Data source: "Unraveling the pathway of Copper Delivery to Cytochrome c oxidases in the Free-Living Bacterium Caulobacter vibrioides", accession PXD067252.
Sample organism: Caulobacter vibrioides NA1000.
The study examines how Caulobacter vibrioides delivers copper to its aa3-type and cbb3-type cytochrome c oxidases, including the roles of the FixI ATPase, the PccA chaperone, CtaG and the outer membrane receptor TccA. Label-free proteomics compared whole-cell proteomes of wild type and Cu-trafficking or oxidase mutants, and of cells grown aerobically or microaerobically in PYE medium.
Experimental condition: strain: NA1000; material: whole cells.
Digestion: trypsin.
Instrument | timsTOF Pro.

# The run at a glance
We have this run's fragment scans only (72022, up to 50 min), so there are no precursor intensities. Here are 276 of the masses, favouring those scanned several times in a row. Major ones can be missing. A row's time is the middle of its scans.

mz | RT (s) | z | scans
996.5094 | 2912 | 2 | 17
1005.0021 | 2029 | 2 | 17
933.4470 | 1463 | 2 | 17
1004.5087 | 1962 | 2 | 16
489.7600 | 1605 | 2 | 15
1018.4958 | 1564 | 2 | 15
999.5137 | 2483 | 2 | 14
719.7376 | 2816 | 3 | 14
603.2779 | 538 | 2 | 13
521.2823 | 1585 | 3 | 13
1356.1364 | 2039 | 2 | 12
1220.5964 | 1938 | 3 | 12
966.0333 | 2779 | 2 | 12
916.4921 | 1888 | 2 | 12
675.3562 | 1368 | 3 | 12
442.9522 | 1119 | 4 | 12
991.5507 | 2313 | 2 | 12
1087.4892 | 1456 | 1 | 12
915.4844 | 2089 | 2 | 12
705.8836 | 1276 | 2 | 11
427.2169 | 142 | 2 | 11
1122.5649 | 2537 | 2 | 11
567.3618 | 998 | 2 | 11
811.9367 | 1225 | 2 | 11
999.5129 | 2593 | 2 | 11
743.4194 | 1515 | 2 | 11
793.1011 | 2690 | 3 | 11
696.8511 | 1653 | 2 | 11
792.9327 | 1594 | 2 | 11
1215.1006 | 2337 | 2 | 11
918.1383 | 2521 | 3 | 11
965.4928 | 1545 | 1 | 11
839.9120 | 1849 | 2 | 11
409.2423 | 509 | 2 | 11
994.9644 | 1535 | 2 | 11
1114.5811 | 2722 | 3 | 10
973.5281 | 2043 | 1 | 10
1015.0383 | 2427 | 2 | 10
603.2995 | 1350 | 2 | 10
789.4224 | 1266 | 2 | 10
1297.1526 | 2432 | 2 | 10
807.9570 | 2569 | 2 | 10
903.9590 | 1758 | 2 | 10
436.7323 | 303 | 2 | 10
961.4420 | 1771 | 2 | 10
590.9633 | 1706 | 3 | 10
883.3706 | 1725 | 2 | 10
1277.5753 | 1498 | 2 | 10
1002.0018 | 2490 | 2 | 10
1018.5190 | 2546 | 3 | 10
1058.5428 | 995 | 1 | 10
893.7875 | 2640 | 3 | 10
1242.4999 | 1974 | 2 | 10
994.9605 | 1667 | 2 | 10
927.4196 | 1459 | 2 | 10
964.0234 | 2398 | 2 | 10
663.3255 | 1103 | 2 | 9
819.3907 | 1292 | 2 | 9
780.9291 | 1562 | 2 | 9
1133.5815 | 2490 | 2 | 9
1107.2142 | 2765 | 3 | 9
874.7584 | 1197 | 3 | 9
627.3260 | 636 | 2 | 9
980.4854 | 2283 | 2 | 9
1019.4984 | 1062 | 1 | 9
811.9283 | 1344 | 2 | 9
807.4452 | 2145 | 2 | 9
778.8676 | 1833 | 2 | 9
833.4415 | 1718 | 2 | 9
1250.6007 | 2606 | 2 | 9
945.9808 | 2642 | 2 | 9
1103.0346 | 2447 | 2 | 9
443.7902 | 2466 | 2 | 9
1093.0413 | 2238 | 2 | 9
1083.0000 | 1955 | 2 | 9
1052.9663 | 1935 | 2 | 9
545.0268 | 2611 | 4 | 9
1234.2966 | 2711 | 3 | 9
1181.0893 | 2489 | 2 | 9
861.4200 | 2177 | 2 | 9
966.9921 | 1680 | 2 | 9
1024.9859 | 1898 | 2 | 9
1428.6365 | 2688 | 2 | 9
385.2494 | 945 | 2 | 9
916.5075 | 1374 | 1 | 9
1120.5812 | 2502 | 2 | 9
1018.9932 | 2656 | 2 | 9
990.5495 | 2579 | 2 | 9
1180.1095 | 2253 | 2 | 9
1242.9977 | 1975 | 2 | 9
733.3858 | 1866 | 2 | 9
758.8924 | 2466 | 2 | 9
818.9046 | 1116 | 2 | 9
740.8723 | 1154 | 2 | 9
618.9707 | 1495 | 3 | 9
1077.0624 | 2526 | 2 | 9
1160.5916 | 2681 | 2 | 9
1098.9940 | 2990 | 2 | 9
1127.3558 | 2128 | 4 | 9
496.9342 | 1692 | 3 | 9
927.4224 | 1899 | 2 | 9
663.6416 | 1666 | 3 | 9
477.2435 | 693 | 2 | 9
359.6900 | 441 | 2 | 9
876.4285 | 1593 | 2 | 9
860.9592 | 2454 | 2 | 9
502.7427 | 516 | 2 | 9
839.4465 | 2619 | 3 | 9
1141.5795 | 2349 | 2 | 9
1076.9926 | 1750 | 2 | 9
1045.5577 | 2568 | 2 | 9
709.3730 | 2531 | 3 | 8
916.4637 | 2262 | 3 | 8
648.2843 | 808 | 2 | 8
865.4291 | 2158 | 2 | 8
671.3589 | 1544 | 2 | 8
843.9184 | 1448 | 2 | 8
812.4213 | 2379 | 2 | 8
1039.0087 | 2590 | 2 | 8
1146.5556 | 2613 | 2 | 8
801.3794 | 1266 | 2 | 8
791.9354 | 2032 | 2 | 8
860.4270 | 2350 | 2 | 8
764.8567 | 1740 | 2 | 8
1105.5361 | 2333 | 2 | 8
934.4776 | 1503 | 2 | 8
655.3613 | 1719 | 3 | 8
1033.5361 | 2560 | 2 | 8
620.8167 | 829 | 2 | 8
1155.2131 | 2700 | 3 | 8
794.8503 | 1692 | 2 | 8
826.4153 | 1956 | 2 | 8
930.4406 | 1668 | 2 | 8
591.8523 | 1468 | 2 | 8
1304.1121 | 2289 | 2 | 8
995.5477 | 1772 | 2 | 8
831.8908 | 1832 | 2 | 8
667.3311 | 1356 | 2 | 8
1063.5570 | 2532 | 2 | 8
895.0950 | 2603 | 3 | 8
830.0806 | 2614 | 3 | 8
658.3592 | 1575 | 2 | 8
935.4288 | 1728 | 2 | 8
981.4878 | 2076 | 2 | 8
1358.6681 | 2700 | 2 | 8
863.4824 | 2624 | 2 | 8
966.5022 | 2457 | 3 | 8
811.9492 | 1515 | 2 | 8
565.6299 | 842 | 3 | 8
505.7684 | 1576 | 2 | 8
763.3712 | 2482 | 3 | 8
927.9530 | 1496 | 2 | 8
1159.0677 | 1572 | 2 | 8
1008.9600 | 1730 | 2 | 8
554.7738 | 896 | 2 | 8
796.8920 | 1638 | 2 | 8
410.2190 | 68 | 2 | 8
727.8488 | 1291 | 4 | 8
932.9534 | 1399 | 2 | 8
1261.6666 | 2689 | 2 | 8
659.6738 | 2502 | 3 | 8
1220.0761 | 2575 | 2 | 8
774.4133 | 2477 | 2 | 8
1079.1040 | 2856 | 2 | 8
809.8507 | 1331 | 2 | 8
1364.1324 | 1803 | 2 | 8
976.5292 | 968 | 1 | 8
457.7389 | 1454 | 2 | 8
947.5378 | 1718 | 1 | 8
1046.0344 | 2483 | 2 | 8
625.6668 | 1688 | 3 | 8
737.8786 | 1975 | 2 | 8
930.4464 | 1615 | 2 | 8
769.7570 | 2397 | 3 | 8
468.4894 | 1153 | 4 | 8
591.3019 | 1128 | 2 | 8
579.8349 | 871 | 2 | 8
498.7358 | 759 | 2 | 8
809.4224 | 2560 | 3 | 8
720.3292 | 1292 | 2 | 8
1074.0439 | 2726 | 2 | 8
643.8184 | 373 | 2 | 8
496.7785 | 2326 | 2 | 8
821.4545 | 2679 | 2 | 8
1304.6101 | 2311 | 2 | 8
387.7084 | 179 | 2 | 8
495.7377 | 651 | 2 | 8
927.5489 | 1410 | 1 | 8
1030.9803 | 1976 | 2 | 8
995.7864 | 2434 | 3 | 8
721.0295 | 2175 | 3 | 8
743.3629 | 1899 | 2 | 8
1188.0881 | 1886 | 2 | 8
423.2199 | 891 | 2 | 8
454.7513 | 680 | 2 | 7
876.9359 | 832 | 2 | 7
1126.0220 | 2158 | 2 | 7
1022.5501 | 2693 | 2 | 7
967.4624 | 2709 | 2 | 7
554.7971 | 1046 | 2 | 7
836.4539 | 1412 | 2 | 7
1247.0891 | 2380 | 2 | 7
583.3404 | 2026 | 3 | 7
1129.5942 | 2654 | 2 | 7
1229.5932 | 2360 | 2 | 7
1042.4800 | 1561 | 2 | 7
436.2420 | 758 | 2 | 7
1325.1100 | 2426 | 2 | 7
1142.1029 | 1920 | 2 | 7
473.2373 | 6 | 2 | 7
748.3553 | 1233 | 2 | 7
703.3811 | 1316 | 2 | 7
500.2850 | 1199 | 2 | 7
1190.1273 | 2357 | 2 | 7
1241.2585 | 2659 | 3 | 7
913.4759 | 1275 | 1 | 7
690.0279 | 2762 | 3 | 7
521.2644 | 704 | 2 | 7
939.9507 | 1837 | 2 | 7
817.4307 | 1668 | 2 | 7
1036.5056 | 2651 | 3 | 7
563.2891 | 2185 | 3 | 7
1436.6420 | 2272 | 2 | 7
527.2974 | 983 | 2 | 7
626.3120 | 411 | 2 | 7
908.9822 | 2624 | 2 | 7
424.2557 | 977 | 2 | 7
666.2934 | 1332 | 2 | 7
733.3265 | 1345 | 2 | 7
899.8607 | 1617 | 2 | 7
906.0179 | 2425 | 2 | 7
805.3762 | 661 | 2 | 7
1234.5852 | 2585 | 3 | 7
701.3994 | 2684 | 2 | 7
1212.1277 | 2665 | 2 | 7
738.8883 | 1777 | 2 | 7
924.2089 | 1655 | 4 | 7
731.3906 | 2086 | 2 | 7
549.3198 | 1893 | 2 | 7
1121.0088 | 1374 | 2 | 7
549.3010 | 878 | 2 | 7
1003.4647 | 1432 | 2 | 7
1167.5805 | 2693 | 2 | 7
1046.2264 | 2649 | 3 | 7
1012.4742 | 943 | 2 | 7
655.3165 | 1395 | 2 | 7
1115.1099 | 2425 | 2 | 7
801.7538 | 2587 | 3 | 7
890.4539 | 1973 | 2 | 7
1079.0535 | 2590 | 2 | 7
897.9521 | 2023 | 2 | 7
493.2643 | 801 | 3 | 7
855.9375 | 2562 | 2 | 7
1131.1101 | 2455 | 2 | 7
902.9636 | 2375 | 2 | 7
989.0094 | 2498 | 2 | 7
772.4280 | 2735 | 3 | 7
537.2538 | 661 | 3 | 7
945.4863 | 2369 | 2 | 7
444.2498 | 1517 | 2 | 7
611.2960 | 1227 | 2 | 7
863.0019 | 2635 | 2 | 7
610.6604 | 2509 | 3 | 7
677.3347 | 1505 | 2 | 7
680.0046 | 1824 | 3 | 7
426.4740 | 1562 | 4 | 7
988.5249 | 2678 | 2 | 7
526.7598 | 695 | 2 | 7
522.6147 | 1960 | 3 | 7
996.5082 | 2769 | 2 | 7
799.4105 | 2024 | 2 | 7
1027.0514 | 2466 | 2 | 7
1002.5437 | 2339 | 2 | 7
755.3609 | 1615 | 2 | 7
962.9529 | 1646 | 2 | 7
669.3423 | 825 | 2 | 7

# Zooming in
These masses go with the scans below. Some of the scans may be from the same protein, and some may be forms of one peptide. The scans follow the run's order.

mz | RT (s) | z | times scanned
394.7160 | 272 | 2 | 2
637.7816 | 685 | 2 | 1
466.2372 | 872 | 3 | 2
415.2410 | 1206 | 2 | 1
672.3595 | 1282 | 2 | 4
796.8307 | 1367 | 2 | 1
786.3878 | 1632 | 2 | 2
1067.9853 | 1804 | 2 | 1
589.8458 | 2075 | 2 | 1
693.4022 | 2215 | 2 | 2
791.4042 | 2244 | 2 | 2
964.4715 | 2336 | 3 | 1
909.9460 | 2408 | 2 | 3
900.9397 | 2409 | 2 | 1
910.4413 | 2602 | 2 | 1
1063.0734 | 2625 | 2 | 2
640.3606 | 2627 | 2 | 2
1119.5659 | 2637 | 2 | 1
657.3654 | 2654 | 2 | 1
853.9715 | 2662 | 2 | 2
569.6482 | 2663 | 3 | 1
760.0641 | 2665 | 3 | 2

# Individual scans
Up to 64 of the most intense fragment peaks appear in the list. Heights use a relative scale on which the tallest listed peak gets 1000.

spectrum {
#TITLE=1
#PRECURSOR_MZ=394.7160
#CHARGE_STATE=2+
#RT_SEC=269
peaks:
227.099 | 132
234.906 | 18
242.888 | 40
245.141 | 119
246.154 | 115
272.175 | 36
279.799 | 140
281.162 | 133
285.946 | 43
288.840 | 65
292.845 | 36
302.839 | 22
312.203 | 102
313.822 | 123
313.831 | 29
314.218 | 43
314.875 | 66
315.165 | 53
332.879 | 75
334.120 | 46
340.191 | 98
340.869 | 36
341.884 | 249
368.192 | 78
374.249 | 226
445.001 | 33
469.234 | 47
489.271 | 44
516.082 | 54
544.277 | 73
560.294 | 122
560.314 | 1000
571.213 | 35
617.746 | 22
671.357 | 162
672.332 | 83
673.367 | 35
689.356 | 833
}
Labelled peaks: 245.141 y(4)++, 246.154 y(2), 315.165 int(ADK), 374.249 y(3), 489.271 y(4), 560.314 y(5), 672.332 y(6)-NH3, 689.356 y(6)
ID: VEADKAR
Est. probability: 99%
Protein: Trigger factor (tig, B8GX17)

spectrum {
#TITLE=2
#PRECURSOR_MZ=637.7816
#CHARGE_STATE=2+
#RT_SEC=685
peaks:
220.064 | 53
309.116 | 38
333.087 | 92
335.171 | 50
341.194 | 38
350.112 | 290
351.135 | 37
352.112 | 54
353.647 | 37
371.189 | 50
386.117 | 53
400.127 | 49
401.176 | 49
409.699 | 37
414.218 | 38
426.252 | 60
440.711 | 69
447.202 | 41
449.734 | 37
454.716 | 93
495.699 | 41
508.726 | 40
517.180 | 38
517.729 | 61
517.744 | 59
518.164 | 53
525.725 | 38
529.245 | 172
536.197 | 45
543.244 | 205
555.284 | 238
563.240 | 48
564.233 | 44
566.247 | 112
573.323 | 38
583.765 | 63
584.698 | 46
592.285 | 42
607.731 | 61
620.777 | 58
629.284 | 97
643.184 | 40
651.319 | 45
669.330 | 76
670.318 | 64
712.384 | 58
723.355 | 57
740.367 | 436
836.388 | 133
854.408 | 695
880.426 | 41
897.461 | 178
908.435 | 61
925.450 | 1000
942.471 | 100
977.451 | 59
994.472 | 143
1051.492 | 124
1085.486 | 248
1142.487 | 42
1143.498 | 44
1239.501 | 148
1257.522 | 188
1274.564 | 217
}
Labelled peaks: 333.087 y(3)-NH3, 335.171 b(6)++, 350.112 y(3), 426.252 b(4), 454.716 b(9)-NH3++, 518.164 y(5)-NH3, 543.244 b(10)++, 555.284 b(5), 563.240 b(11)-NH3++, 651.319 b(6)-H2O, 669.330 b(6), 723.355 b(7)-NH3, 740.367 b(7), 836.388 b(8)-H2O, 854.408 b(8), 908.435 b(9)-NH3, 925.450 b(9), 1085.486 b(10), 1142.487 b(11), 1143.498 b(11) iso1
ID: RPTAENANAC[+57.0215]GN
Est. probability: 99%
Protein: OstA-like protein (CCNA_03715, A0A0H3CDU2)

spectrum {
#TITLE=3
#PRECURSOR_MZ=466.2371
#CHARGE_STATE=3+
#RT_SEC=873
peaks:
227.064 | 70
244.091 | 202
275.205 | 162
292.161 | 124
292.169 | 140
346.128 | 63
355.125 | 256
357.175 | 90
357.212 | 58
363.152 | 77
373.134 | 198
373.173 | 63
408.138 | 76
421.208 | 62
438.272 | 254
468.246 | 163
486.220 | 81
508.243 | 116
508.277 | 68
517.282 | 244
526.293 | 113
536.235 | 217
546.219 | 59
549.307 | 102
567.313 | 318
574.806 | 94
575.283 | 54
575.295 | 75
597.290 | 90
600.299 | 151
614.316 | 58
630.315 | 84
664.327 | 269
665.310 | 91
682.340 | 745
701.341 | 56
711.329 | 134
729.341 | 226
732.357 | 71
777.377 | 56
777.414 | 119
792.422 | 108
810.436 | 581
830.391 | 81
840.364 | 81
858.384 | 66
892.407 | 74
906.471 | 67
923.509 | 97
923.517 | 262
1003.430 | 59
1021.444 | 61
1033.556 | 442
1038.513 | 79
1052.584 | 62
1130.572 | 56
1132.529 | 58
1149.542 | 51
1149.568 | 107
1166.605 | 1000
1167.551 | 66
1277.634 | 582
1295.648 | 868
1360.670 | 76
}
Labelled peaks: 244.091 int(DQ), 275.205 y(2), 346.128 b(3), 355.125 int(EDQ-H2O), 357.175 int(DQL), 357.212 int(LKD), 373.134 int(EDQ), 373.173 int(KDE), 408.138 int(DEY), 421.208 int(EYK), 438.272 y(3), 486.220 int(EDQL), 517.282 y(8)-H2O++, 526.293 y(8)++, 536.235 int(KDEY), 549.307 y(4)-H2O, 567.313 y(4), 574.806 y(9)-H2O++, 575.295 y(9)-NH3++, 664.327 y(5)-H2O, 665.310 y(5)-NH3, 682.340 y(5), 792.422 y(6)-H2O, 810.436 y(6), 830.391 b(7), 923.517 y(7), 1149.568 y(9)-NH3, 1166.605 y(9), 1277.634 y(10)-H2O, 1295.648 y(10)
ID: TEDQLKDEYKK
Est. probability: 99%
Protein: Trigger factor (tig, B8GX17)

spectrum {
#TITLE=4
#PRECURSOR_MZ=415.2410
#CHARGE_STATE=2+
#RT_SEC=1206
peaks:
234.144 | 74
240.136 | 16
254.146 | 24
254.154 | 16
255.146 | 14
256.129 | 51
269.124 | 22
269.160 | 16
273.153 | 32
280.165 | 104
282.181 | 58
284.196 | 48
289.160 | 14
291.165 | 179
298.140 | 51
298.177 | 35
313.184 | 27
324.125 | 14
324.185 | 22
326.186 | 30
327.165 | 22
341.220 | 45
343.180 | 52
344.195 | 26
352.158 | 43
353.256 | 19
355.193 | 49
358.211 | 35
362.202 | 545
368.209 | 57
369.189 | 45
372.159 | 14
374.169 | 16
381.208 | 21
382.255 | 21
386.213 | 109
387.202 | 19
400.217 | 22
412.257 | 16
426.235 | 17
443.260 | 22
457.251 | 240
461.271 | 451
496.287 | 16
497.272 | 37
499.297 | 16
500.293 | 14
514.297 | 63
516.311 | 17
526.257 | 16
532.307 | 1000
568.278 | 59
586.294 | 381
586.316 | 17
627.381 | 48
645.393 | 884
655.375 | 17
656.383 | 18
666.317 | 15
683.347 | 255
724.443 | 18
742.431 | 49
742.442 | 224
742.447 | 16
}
Labelled peaks: 234.144 y(2), 273.153 y(3)-H2O, 280.165 b(3)-H2O, 282.181 int(PLA), 284.196 int(LAV), 291.165 y(3), 298.177 b(3), 344.195 y(4)-H2O, 362.202 y(4), 443.260 y(5)-H2O, 461.271 y(5), 514.297 y(6)-H2O, 532.307 y(6), 627.381 y(7)-H2O, 645.393 y(7), 742.447 y(8)
ID: SPLAVAGSK
Est. probability: 99%
Protein: Delta 3,5-delta2,4-dienoyl-CoA isomerase (CCNA_00358, A0A0H3C541)
Probable co-eluting peptide: FPEAPNR, charge 2, m/z 415.71; its peaks: 289.160 y(2), 374.169 b(3), 386.213 y(3), 457.251 y(4), 586.294 y(5), 683.347 y(6)

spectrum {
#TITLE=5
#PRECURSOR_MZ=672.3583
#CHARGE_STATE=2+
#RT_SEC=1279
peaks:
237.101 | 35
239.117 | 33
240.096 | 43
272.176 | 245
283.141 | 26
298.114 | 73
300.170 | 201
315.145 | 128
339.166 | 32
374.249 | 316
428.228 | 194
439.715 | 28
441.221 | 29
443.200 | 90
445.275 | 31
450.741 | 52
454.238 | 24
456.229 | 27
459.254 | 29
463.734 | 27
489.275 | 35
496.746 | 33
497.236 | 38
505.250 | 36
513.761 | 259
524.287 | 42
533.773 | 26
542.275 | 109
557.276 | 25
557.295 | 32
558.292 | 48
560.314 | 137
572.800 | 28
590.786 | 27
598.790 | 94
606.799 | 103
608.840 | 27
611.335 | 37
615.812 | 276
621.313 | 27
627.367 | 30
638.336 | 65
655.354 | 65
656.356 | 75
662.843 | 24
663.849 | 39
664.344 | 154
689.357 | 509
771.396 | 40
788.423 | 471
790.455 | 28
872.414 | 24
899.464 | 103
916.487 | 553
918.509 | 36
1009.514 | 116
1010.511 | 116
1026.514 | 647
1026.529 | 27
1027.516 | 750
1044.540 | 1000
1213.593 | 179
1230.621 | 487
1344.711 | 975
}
Against scan 1, the neutral mass is about 555.28 Da heavier. Shared peaks include scan 1's y(3), y(4), y(5) and y(6).
Labelled peaks: 272.176 a(2), 300.170 b(2), 315.145 int(WQ), 374.249 y(3), 428.228 b(3), 443.200 int(WQQ), 489.275 y(4), 542.275 int(WQQV), 560.314 y(5), 615.812 y(10)++, 655.354 b(5), 689.357 y(6), 771.396 y(7)-NH3, 788.423 y(7), 916.487 y(8), 1026.529 y(9)-H2O, 1027.516 y(9)-NH3, 1044.540 y(9), 1213.593 y(10)-NH3, 1230.621 y(10)
ID: IWQQVEADKAR
Est. probability: 99%
Protein: Trigger factor (tig, B8GX17)

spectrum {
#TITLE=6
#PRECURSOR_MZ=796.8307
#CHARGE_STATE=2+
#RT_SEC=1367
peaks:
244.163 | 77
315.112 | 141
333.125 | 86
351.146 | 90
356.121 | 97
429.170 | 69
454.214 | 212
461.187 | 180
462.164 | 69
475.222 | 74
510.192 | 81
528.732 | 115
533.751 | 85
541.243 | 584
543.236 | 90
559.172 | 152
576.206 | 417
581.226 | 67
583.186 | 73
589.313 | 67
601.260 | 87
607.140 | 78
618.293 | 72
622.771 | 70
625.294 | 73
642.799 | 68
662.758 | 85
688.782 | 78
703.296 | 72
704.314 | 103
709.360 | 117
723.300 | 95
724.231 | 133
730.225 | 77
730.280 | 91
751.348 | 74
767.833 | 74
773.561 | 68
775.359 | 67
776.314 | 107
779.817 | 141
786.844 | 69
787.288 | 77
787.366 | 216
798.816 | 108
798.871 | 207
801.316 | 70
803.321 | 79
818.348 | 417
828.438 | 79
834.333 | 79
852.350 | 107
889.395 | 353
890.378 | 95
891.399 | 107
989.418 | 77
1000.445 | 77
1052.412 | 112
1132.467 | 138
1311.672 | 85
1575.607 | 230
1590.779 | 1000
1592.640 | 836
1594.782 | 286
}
Labelled peaks: 315.112 b(3)-H2O, 333.125 b(3), 454.214 y(3), 461.187 b(4), 541.243 y(4), 559.172 b(5)-NH3, 576.206 b(5), 704.314 y(5), 801.316 y(6)-NH3, 818.348 y(6), 889.395 y(7), 1052.412 b(9), 1132.467 y(9)
ID: MSNQDQANYSC[+57.0215]FK
Est. probability: 99%
Protein: Delta 3,5-delta2,4-dienoyl-CoA isomerase (CCNA_00358, A0A0H3C541)

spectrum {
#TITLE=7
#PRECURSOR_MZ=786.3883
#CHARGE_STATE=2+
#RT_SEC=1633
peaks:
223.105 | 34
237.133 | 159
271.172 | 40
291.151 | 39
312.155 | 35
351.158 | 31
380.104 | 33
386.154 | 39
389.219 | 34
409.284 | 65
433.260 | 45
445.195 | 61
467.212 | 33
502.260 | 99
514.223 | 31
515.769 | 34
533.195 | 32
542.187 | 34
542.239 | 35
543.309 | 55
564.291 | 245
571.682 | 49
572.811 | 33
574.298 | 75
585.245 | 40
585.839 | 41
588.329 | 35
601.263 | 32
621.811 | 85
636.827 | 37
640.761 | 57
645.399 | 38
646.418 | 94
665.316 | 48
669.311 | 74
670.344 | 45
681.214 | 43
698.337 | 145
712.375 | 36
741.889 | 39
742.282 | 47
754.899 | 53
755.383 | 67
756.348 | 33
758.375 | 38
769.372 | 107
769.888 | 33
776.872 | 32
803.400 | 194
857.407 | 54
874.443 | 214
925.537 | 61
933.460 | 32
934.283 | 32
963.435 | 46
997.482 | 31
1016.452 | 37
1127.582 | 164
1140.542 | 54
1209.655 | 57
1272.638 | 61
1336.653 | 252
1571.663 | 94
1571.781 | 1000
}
Labelled peaks: 312.155 b(3)-H2O, 389.219 y(3), 445.195 b(4), 515.769 y(11)++, 542.239 b(5), 564.291 y(12)++, 574.298 y(5), 621.811 y(13)++, 670.344 a(7), 698.337 b(7), 769.372 b(8), 803.400 y(8), 857.407 y(9)-NH3, 874.443 y(9), 1127.582 y(12)
ID: LSEDPGVASAAANVDR
Est. probability: 90%
Protein: Glucan 1,4-beta-glucosidase (celD, A0A0H3C9L1)

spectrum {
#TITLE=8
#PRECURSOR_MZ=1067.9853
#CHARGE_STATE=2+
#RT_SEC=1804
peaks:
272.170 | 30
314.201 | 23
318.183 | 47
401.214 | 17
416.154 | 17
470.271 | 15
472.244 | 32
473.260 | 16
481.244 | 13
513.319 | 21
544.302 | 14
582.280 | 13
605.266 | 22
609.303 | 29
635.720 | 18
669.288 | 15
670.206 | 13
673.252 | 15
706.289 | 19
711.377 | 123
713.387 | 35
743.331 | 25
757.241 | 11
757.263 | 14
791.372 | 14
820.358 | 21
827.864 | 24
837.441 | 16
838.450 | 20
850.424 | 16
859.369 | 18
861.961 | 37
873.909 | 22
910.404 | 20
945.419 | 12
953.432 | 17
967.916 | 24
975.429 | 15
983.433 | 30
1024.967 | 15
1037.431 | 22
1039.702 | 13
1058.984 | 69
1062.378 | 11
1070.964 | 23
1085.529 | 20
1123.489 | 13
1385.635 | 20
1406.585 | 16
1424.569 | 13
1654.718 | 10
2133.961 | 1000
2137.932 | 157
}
Labelled peaks: 272.170 y(2), 318.183 b(3), 401.214 y(3), 472.244 y(4), 481.244 b(4), 609.303 b(5), 711.377 y(7), 827.864 y(16)++, 1058.984 prec-H2O++, 1085.529 y(11), 1406.585 b(13)-H2O, 1424.569 b(13), 1654.718 y(16)
ID: AVFYQDDT[-18.0106]QTSDAPAAAEPR
Est. probability: 20%
Other contenders: AVFYQD[-18.0106]DTQTSDAPAAAEPR (confidence 10%); AVFYQDD[-18.0106]TQTSDAPAAAEPR (confidence 10%)
The doubt is over which residue is modified.
Protein: OstA-like protein (CCNA_03715, A0A0H3CDU2), if the peptide is right

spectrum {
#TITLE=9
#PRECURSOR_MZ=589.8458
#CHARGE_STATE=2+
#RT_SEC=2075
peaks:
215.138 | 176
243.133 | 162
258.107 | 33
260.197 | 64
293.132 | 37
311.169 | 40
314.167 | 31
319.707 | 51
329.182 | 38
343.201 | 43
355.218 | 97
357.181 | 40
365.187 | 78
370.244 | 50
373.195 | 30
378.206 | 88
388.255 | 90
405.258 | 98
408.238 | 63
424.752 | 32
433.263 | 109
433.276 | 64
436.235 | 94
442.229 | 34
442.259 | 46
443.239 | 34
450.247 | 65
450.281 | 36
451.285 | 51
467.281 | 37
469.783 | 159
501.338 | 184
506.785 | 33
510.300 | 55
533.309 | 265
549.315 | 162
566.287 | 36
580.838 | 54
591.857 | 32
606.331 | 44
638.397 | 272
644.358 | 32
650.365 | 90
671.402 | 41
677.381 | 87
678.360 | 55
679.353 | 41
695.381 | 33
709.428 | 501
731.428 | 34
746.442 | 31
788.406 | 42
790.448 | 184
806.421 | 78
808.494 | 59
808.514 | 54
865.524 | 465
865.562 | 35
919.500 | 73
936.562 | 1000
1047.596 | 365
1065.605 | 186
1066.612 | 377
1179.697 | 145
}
Labelled peaks: 215.138 a(2), 243.133 b(2), 258.107 int(EAG), 260.197 y(2), 314.167 b(3), 319.707 y(5)++, 355.218 y(6)++, 370.244 y(3)-H2O, 388.255 y(3), 424.752 y(8)-NH3++, 433.263 y(8)++, 450.247 int(AHIQ), 501.338 y(4), 533.309 y(10)++, 580.838 prec-H2O++, 638.397 y(5), 650.365 a(7), 678.360 b(7), 709.428 y(6), 808.514 y(7), 865.524 y(8), 919.500 b(9), 936.562 y(9), 1047.596 y(10)-H2O, 1065.605 y(10)
ID: IEAGVAHIQLK
Est. probability: 99%
Protein: Delta 3,5-delta2,4-dienoyl-CoA isomerase (CCNA_00358, A0A0H3C541)

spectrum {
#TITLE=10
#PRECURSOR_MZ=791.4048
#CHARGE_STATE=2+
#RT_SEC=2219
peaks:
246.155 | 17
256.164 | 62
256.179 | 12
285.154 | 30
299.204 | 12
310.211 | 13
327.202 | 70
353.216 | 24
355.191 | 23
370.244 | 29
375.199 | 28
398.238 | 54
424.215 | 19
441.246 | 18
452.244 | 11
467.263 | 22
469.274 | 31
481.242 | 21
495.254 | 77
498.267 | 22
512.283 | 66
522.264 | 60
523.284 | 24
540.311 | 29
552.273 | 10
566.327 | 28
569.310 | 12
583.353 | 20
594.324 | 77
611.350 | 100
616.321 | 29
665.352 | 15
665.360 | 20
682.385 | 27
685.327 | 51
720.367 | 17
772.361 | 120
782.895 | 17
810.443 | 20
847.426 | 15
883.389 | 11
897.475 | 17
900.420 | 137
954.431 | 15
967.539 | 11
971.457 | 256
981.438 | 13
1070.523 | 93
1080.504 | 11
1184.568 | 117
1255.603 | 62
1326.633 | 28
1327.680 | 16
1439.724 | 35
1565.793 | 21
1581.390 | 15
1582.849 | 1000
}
Labelled peaks: 246.155 y(2), 256.164 b(3), 285.154 int(ANV), 299.204 a(4), 327.202 b(4), 370.244 a(5), 375.199 y(3), 398.238 b(5), 495.254 b(6)-NH3, 512.283 b(6), 522.264 y(4), 583.353 a(7), 594.324 b(7)-NH3, 611.350 b(7), 665.360 b(8)-NH3, 682.385 b(8), 685.327 y(5), 720.367 y(13)++, 772.361 y(6), 782.895 prec-NH3++, 810.443 b(9), 883.389 y(7)-NH3, 897.475 b(10), 900.420 y(7), 954.431 y(8)-NH3, 971.457 y(8), 1070.523 y(9), 1184.568 y(10), 1255.603 y(11), 1326.633 y(12), 1439.724 y(13)
ID: AALAANVAQSYFEAR
Est. probability: 99%
Protein: Outer membrane protein oprM (CCNA_03299, A0A0H3CB93)

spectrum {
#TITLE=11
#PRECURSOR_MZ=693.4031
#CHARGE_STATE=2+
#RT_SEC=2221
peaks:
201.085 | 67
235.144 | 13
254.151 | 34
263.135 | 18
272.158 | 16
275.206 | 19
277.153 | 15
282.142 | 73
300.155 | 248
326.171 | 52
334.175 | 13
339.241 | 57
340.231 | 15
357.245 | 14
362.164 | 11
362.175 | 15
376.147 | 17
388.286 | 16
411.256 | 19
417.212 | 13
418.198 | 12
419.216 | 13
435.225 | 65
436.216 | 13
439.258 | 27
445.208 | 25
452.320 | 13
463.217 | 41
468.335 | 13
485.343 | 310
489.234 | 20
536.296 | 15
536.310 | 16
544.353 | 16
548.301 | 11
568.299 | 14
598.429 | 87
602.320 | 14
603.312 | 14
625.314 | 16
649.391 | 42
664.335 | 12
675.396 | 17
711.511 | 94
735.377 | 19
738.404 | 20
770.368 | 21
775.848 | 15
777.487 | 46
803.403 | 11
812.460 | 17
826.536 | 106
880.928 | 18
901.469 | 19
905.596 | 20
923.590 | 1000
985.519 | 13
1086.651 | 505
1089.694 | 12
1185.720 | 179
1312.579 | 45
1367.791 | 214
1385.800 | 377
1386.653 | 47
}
Labelled peaks: 201.085 b(2), 272.158 a(3), 275.206 y(2), 282.142 b(3)-H2O, 300.155 b(3), 326.171 int(PDL), 334.175 int(AVY), 376.147 int(YPD), 388.286 y(3), 435.225 a(4), 445.208 b(4)-H2O, 452.320 int(LPLK), 463.217 b(4), 485.343 y(4), 489.234 int(YPDL), 598.429 y(5), 649.391 int(PDLLPL), 711.511 y(6), 770.368 b(7)-H2O, 826.536 y(7), 901.469 b(8), 923.590 y(8), 1086.651 y(9), 1185.720 y(10), 1385.800 prec
ID: EAVYPDLLPLKK
Est. probability: 99%
Protein: Delta 3,5-delta2,4-dienoyl-CoA isomerase (CCNA_00358, A0A0H3C541)

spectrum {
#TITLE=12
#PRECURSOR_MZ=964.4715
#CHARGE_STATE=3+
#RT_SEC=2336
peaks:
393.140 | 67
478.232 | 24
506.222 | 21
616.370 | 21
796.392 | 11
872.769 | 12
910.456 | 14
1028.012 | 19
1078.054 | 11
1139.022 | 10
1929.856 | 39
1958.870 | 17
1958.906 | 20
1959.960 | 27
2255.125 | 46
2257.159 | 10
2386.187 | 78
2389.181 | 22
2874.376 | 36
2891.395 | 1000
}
Labelled peaks: 393.140 b(3), 506.222 b(4), 616.370 y(6), 1028.012 y(19)++, 2255.125 y(21), 2386.187 y(22), 2891.395 prec
ID: YNDIMTVDTTHQVFSSDAHLGGITIR
Est. probability: 60%
Protein: Cytochrome p450 (CCNA_00061, A0A0H3C2M5), if the peptide is right

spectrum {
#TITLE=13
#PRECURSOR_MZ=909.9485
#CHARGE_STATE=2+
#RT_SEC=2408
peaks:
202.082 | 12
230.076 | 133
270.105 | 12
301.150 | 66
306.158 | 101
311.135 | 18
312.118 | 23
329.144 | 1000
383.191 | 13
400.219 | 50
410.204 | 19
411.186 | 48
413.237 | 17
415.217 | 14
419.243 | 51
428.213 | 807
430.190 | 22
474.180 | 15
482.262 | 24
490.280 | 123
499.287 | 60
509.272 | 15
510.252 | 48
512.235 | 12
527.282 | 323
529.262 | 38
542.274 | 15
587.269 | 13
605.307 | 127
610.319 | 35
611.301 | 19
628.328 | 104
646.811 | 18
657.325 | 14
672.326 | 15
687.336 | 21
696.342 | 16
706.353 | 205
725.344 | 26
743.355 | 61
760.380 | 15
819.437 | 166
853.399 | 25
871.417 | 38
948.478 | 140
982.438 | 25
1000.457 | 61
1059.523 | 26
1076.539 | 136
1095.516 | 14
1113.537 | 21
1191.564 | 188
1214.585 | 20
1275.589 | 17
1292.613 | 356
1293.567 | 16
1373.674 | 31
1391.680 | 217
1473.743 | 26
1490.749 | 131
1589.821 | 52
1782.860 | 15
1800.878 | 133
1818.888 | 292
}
Labelled peaks: 202.082 a(2), 230.076 b(2), 301.150 a(3), 306.158 y(2), 311.135 b(3)-H2O, 312.118 b(3)-NH3, 329.144 b(3), 400.219 a(4), 410.204 b(4)-H2O, 411.186 b(4)-NH3, 413.237 int(DVVV), 415.217 int(VVTD), 419.243 y(3), 428.213 b(4), 474.180 int(TDQE), 490.280 y(4), 499.287 a(5), 509.272 b(5)-H2O, 510.252 b(5)-NH3, 527.282 b(5), 605.307 y(5), 610.319 b(6)-H2O, 611.301 b(6)-NH3, 628.328 b(6), 646.811 y(11)++, 687.336 y(12)-H2O++, 696.342 y(12)++, 706.353 y(6), 725.344 b(7)-H2O, 743.355 b(7), 819.437 y(7), 853.399 b(8)-H2O, 871.417 b(8), 948.478 y(8), 982.438 b(9)-H2O, 1000.457 b(9), 1076.539 y(9), 1113.537 b(10), 1191.564 y(10), 1214.585 b(11), 1275.589 y(11)-NH3, 1292.613 y(11), 1373.674 y(12)-H2O, 1391.680 y(12), 1490.749 y(13), 1589.821 y(14), 1818.888 prec
ID: NDVVVTDQELTDAIMR
Est. probability: 99%
Protein: Trigger factor (tig, B8GX17)

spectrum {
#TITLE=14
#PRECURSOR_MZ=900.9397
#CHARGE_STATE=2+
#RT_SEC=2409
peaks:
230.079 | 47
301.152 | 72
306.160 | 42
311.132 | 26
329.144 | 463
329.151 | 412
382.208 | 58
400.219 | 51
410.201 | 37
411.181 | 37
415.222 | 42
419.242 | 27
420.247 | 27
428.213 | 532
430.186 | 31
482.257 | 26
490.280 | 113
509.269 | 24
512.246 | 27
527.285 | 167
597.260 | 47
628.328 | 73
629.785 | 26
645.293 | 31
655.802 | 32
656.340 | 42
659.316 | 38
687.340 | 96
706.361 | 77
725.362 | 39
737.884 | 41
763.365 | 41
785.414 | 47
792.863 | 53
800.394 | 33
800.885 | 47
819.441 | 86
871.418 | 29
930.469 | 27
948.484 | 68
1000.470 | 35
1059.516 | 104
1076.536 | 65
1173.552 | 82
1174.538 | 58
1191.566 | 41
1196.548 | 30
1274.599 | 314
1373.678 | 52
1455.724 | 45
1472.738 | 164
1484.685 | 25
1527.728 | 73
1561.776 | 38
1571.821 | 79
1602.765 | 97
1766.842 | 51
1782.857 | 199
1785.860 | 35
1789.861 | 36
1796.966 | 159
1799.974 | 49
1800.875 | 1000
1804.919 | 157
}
Against scan 13, the neutral mass is about 18.02 Da lighter. The peaks in common include that scan's y(2), y(3), y(4), y(6), y(7), y(8), y(9) and y(10). Shifted by that mass, divided by the ion's charge: scan 13's y(11) to 1274.599, y(12) to 1373.678, y(12)++ to 687.340, y(13) to 1472.738, y(14) to 1571.821.
Labelled peaks: 230.079 b(2), 301.152 a(3), 306.160 y(2), 311.132 b(3)-H2O, 329.144 b(3), 400.219 a(4), 410.201 b(4)-H2O, 411.181 b(4)-NH3, 419.242 y(3), 428.213 b(4), 490.280 y(4), 509.269 b(5)-H2O, 527.285 b(5), 687.340 y(12)++, 706.361 y(6), 819.441 y(7), 930.469 y(8)-H2O, 948.484 y(8), 1059.516 y(9)-NH3, 1076.536 y(9), 1173.552 y(10)-H2O, 1174.538 y(10)-NH3, 1191.566 y(10), 1274.599 y(11), 1373.678 y(12), 1455.724 y(13)-NH3, 1472.738 y(13), 1571.821 y(14), 1800.875 prec
ID: NDVVVT[-18.0106]DQELTDAIMR
Est. probability: 80%
Other contenders: NDVVVTD[-18.0106]QELTDAIMR (confidence 5%)
The doubt is over which residue is modified.
Protein: Trigger factor (tig, B8GX17)

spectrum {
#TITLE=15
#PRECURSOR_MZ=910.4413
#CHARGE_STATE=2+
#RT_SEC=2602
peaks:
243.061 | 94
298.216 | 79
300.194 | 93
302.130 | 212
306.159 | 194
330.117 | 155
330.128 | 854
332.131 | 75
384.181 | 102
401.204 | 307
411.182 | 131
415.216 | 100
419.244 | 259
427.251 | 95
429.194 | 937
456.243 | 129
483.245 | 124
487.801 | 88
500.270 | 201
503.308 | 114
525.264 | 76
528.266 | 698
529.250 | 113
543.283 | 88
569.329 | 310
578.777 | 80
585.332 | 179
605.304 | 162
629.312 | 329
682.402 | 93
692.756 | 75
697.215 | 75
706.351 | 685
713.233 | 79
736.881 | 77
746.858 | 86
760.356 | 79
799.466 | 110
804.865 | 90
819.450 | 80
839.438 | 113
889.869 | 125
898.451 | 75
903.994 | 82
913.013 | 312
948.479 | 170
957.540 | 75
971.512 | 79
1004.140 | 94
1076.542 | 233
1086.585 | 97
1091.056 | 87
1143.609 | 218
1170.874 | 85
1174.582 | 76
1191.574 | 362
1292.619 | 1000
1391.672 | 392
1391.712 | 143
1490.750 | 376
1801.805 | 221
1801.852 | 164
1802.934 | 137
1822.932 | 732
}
Compared with scan 13, the neutral mass is about 0.99 Da heavier. The peaks in common include scan 13's y(6), y(7), y(8), y(9), y(10), y(11), y(12) and y(13). Moved by the same mass: scan 13's b(3) to 330.128, b(4) to 429.194, b(5) to 528.266, b(6) to 629.312.
Labelled peaks: 300.194 int(VVT), 302.130 a(3), 306.159 y(2), 330.128 b(3), 401.204 a(4), 411.182 b(4)-H2O, 415.216 int(VVTD), 419.244 y(3), 429.194 b(4), 500.270 a(5), 528.266 b(5), 605.304 y(5), 629.312 b(6), 706.351 y(6), 736.881 y(13)-H2O++, 819.450 y(7), 948.479 y(8), 1076.542 y(9), 1191.574 y(10), 1292.619 y(11), 1391.672 y(12), 1490.750 y(13)
ID: N[+0.9840]DVVVTDQELTDAIMR
Est. probability: 95%
Protein: Trigger factor (tig, B8GX17)

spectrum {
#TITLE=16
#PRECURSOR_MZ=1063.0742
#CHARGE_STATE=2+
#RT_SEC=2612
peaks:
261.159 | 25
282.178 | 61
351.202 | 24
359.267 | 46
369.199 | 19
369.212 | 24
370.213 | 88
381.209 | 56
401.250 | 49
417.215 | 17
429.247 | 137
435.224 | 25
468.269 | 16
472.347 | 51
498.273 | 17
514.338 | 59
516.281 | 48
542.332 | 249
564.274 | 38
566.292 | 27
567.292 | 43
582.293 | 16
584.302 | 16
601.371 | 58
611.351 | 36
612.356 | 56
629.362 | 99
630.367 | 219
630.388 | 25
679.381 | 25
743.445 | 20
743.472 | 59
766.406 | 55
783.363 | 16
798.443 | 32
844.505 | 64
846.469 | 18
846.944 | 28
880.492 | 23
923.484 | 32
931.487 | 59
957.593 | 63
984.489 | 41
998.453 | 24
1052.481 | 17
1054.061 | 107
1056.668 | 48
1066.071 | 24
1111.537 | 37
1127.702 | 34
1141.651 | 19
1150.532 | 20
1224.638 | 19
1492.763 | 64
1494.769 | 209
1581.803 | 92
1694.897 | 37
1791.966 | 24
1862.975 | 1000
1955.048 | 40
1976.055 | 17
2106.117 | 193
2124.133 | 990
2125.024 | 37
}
Labelled peaks: 359.267 y(3), 417.215 b(4)-H2O, 435.224 b(4), 472.347 y(4), 564.274 b(5)-H2O, 582.293 b(5), 743.472 y(7), 783.363 b(7), 844.505 y(8), 957.593 y(9), 998.453 b(9), 1052.481 b(10)-NH3, 1054.061 prec-H2O++, 1056.668 y(10), 1127.702 y(11), 1150.532 b(11)-H2O, 1791.966 y(17), 1862.975 b(18)-NH3, 1955.048 y(18)
ID: AVYTFSNNTAVLTGDVILVK
Est. probability: 99%
Protein: OstA-like protein (CCNA_03715, A0A0H3CDU2)

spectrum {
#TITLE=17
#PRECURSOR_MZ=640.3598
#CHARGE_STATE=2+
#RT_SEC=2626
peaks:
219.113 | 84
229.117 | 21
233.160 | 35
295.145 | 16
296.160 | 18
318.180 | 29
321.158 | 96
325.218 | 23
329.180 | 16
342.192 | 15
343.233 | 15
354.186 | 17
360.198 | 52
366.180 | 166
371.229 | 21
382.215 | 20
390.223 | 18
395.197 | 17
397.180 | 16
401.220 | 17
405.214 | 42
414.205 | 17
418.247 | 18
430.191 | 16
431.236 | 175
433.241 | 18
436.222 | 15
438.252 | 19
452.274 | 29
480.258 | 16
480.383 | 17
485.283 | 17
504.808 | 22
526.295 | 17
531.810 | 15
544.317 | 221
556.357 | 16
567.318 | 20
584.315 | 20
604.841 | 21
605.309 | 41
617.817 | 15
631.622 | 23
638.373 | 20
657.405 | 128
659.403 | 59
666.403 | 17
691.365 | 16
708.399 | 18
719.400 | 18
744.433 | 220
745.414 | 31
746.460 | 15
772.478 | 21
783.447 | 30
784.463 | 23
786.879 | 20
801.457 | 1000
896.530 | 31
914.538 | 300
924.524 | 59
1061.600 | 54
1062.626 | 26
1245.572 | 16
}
Labelled peaks: 219.113 b(2), 295.145 int(FF), 318.180 int(FIG), 360.198 y(3), 366.180 b(3), 371.229 int(IGSL), 405.214 int(FIGS), 414.205 y(4)-NH3, 431.236 y(4), 544.317 y(5), 604.841 y(11)++, 605.309 b(6)-H2O, 657.405 y(6), 744.433 y(7), 783.447 y(8)-H2O, 801.457 y(8), 896.530 y(9)-H2O, 914.538 y(9), 1061.600 y(10)
ID: AFFIGSLIAQGR
Est. probability: 99%
Protein: Uncharacterized protein (CCNA_00046, A0A0H3C551)

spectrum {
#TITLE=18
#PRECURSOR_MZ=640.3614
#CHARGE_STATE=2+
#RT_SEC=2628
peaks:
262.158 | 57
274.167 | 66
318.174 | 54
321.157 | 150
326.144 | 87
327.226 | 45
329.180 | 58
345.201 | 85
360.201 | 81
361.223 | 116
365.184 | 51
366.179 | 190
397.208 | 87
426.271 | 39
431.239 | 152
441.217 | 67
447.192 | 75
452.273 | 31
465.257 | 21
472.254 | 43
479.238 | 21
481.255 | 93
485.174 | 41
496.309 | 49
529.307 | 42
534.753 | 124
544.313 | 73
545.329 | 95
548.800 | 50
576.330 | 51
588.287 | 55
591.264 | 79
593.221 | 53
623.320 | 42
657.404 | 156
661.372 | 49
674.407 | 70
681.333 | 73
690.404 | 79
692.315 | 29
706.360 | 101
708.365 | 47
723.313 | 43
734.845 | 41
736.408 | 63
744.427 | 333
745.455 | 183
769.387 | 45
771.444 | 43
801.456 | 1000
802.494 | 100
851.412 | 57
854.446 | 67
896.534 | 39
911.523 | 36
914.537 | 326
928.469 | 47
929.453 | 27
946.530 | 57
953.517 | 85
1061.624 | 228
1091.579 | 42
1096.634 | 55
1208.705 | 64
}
The same precursor as scan 17 and at about the same time. Recurring here: scan 17's y(3), y(4), y(5), y(6), y(7), y(8), y(9) and y(10).
Labelled peaks: 360.201 y(3), 366.179 b(3), 426.271 int(LIAQ), 431.239 y(4), 544.313 y(5), 623.320 b(6), 657.404 y(6), 736.408 b(7), 744.427 y(7), 801.456 y(8), 896.534 y(9)-H2O, 914.537 y(9), 1061.624 y(10)
ID: AFFIGSLIAQGR
Est. probability: 99%
Protein: Uncharacterized protein (CCNA_00046, A0A0H3C551)

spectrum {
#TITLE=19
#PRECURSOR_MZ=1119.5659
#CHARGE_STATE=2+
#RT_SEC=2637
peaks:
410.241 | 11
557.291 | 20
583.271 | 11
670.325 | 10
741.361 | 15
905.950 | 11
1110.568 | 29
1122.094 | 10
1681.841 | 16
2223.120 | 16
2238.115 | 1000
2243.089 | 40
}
Labelled peaks: 410.241 b(4)-H2O, 557.291 b(5), 670.325 y(6), 741.361 y(7), 905.950 y(17)++, 1110.568 prec-H2O++, 1681.841 y(16), 2238.115 prec
ID: VNLTEPGNDLISMLAHGEATR
Est. probability: 60%
Protein: Cytochrome p450 (CCNA_00061, A0A0H3C2M5), if the peptide is right

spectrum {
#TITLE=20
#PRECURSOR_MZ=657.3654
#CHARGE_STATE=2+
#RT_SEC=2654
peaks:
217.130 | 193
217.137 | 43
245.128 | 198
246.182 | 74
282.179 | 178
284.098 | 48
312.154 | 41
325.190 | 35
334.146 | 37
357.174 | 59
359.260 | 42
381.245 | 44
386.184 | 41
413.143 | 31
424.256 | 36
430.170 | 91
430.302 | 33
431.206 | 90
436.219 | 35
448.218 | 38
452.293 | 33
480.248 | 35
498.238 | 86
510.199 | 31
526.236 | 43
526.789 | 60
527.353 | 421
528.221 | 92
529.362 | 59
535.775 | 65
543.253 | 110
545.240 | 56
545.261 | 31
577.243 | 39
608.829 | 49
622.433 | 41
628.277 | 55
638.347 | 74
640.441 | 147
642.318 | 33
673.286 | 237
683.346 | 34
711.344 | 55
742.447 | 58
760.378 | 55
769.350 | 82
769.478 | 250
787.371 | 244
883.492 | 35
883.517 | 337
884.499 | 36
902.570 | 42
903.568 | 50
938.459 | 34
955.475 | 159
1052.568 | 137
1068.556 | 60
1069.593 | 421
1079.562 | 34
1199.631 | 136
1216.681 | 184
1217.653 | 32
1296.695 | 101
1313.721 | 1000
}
Labelled peaks: 217.130 a(2), 245.128 b(2), 246.182 y(2), 282.179 int(LPA), 357.174 int(NEL), 359.260 y(3), 430.170 int(WNE), 430.302 y(4), 431.206 b(3), 526.789 y(9)-NH3++, 527.353 y(5), 528.221 b(4)-NH3, 543.253 int(WNEL), 545.261 b(4), 577.243 int(FWNE), 608.829 y(10)++, 640.441 y(6), 769.478 y(7), 787.371 b(6), 883.517 y(8), 938.459 b(8)-NH3, 955.475 b(8), 1052.568 y(9)-NH3, 1068.556 b(9), 1069.593 y(9), 1199.631 y(10)-NH3, 1216.681 y(10), 1313.721 prec
ID: PFWNELPAIVK
Est. probability: 99%
Protein: Delta 3,5-delta2,4-dienoyl-CoA isomerase (CCNA_00358, A0A0H3C541)

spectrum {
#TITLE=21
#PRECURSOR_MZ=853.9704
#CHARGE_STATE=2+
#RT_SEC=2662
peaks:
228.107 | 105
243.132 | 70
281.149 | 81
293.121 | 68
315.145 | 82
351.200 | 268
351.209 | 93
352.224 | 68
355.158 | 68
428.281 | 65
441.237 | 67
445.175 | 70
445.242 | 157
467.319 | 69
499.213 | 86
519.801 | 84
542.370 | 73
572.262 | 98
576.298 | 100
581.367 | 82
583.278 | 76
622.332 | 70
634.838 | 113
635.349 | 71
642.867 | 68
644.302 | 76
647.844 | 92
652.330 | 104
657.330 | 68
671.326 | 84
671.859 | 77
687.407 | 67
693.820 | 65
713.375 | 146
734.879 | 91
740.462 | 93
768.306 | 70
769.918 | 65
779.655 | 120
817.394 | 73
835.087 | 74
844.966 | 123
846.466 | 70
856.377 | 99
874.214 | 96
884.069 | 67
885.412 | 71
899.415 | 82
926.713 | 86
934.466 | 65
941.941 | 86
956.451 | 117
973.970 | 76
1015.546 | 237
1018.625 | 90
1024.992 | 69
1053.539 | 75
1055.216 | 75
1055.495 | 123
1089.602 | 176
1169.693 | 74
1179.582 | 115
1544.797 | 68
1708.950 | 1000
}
Labelled peaks: 351.200 y(3), 445.242 b(4), 622.332 b(11)++, 713.375 y(12)++, 769.918 y(13)++, 817.394 b(7), 844.966 prec-H2O++, 1015.546 b(9), 1018.625 y(9)
ID: APIYEDKVVDLIFGK
Est. probability: 99%
Protein: Trigger factor (tig, B8GX17)

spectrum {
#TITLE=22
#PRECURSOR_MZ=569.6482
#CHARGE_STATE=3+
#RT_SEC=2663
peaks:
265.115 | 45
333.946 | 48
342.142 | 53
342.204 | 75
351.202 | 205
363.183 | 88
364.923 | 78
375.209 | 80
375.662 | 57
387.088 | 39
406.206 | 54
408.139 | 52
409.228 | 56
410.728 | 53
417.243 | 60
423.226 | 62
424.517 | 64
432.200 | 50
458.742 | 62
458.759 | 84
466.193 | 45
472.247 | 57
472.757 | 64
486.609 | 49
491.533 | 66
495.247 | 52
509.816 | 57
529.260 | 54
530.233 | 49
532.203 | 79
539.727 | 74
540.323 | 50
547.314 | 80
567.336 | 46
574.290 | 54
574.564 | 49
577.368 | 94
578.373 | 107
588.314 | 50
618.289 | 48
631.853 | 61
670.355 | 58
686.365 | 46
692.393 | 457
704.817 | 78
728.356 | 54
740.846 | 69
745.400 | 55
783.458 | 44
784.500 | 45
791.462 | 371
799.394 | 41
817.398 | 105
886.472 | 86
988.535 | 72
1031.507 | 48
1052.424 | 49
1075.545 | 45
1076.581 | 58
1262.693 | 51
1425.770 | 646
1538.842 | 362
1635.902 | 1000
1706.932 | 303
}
Labelled peaks: 342.204 int(DLI), 351.202 y(3), 408.139 int(YED), 458.742 b(8)++, 509.816 y(9)++, 567.336 y(10)++, 574.290 b(5), 577.368 y(5), 631.853 y(11)++, 670.355 b(12)-NH3++, 692.393 y(6), 791.462 y(7), 799.394 b(7)-H2O, 817.398 b(7), 1262.693 y(11), 1425.770 y(12), 1538.842 y(13), 1635.902 y(14), 1706.932 prec
ID: APIYEDKVVDLIFGK
Est. probability: 99%
Protein: Trigger factor (tig, B8GX17)

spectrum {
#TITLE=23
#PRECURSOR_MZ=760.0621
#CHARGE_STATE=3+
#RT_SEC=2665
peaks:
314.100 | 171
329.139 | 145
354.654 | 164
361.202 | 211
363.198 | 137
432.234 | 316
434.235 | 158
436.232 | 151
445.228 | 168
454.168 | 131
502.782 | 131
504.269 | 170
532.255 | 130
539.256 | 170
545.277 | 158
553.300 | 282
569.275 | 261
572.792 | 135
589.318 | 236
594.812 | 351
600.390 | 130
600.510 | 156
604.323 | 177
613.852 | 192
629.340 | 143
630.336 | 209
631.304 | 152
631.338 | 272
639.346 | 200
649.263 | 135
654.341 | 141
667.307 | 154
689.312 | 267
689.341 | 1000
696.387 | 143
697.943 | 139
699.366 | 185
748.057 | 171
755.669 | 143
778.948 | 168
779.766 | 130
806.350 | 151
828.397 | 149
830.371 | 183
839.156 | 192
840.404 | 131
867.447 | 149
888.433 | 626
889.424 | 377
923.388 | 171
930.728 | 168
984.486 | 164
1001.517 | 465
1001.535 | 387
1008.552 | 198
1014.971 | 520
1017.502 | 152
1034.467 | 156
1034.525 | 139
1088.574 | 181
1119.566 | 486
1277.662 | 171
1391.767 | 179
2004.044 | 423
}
Labelled peaks: 361.202 y(2), 363.198 b(3), 432.234 y(3), 434.235 b(4), 502.782 b(10)++, 545.277 b(6)-NH3, 553.300 b(11)++, 594.812 b(12)-H2O++, 630.336 b(13)-H2O++, 639.346 b(13)++, 689.341 y(5), 888.433 y(7), 984.486 y(8)-NH3, 1001.517 y(8), 1088.574 b(11)-NH3, 1277.662 b(13)
ID: KSFAAGLTDLTTALQAEQAWR
Est. probability: 90%
Protein: Outer membrane protein oprM (CCNA_03299, A0A0H3CB93)

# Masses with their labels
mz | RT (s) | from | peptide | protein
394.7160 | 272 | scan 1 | VEADKAR | tig
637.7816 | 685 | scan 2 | RPTAENANAC[+57.0215]GN | OstA-like protein (A0A0H3CDU2)
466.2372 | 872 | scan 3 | TEDQLKDEYKK | tig
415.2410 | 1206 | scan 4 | SPLAVAGSK | Delta 3,5-delta2,4-dienoyl-CoA isomerase (A0A0H3C541)
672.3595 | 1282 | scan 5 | IWQQVEADKAR | tig
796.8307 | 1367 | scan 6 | MSNQDQANYSC[+57.0215]FK | Delta 3,5-delta2,4-dienoyl-CoA isomerase (A0A0H3C541)
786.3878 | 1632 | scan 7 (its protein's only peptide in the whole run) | LSEDPGVASAAANVDR | celD (rests on one peptide)
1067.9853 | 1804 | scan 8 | AVFYQDDT[-18.0106]QTSDAPAAAEPR (only a guess) | OstA-like protein (A0A0H3CDU2), if the peptide is right
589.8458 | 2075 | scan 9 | IEAGVAHIQLK | Delta 3,5-delta2,4-dienoyl-CoA isomerase (A0A0H3C541)
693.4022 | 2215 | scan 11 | EAVYPDLLPLKK | Delta 3,5-delta2,4-dienoyl-CoA isomerase (A0A0H3C541)
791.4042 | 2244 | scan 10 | AALAANVAQSYFEAR | Outer membrane protein oprM (A0A0H3CB93)
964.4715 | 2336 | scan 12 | YNDIMTVDTTHQVFSSDAHLGGITIR (uncertain) | Cytochrome p450 (A0A0H3C2M5), if the peptide is right
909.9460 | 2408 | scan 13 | NDVVVTDQELTDAIMR | tig
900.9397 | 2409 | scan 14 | NDVVVT[-18.0106]DQELTDAIMR (site uncertain) | tig
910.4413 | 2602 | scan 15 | N[+0.9840]DVVVTDQELTDAIMR | tig
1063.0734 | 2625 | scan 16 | AVYTFSNNTAVLTGDVILVK | OstA-like protein (A0A0H3CDU2)
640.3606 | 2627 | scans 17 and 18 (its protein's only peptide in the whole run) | AFFIGSLIAQGR | Uncharacterized protein (A0A0H3C551) (rests on one peptide)
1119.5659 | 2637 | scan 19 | VNLTEPGNDLISMLAHGEATR (uncertain) | Cytochrome p450 (A0A0H3C2M5), if the peptide is right
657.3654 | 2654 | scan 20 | PFWNELPAIVK | Delta 3,5-delta2,4-dienoyl-CoA isomerase (A0A0H3C541)
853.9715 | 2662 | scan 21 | APIYEDKVVDLIFGK | tig
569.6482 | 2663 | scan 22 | APIYEDKVVDLIFGK | tig
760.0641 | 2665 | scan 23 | KSFAAGLTDLTTALQAEQAWR | Outer membrane protein oprM (A0A0H3CB93)

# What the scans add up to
- Scans 1, 3, 5, 13, 14, 15, 21 and 22: 5 peptides of Trigger factor (tig, B8GX17). These scans cover residues 320-330, 341-351, 370-385 and 413-427 of its 452 residues.
- Scans 2 and 16: 2 peptides of OstA-like protein (CCNA_03715, A0A0H3CDU2). These scans cover residues 77-88 and 112-131 of its 186 residues. Scan 8 may belong here too.
- Scans 4, 6, 9, 11 and 20: 5 peptides of Delta 3,5-delta2,4-dienoyl-CoA isomerase (CCNA_00358, A0A0H3C541). These scans cover residues 1-13, 16-26, 37-47, 222-230 and 273-284 of its 286 residues.
- Scans 10 and 23: 2 peptides of Outer membrane protein oprM (CCNA_03299, A0A0H3CB93). These scans cover residues 190-204 and 443-463 of its 503 residues.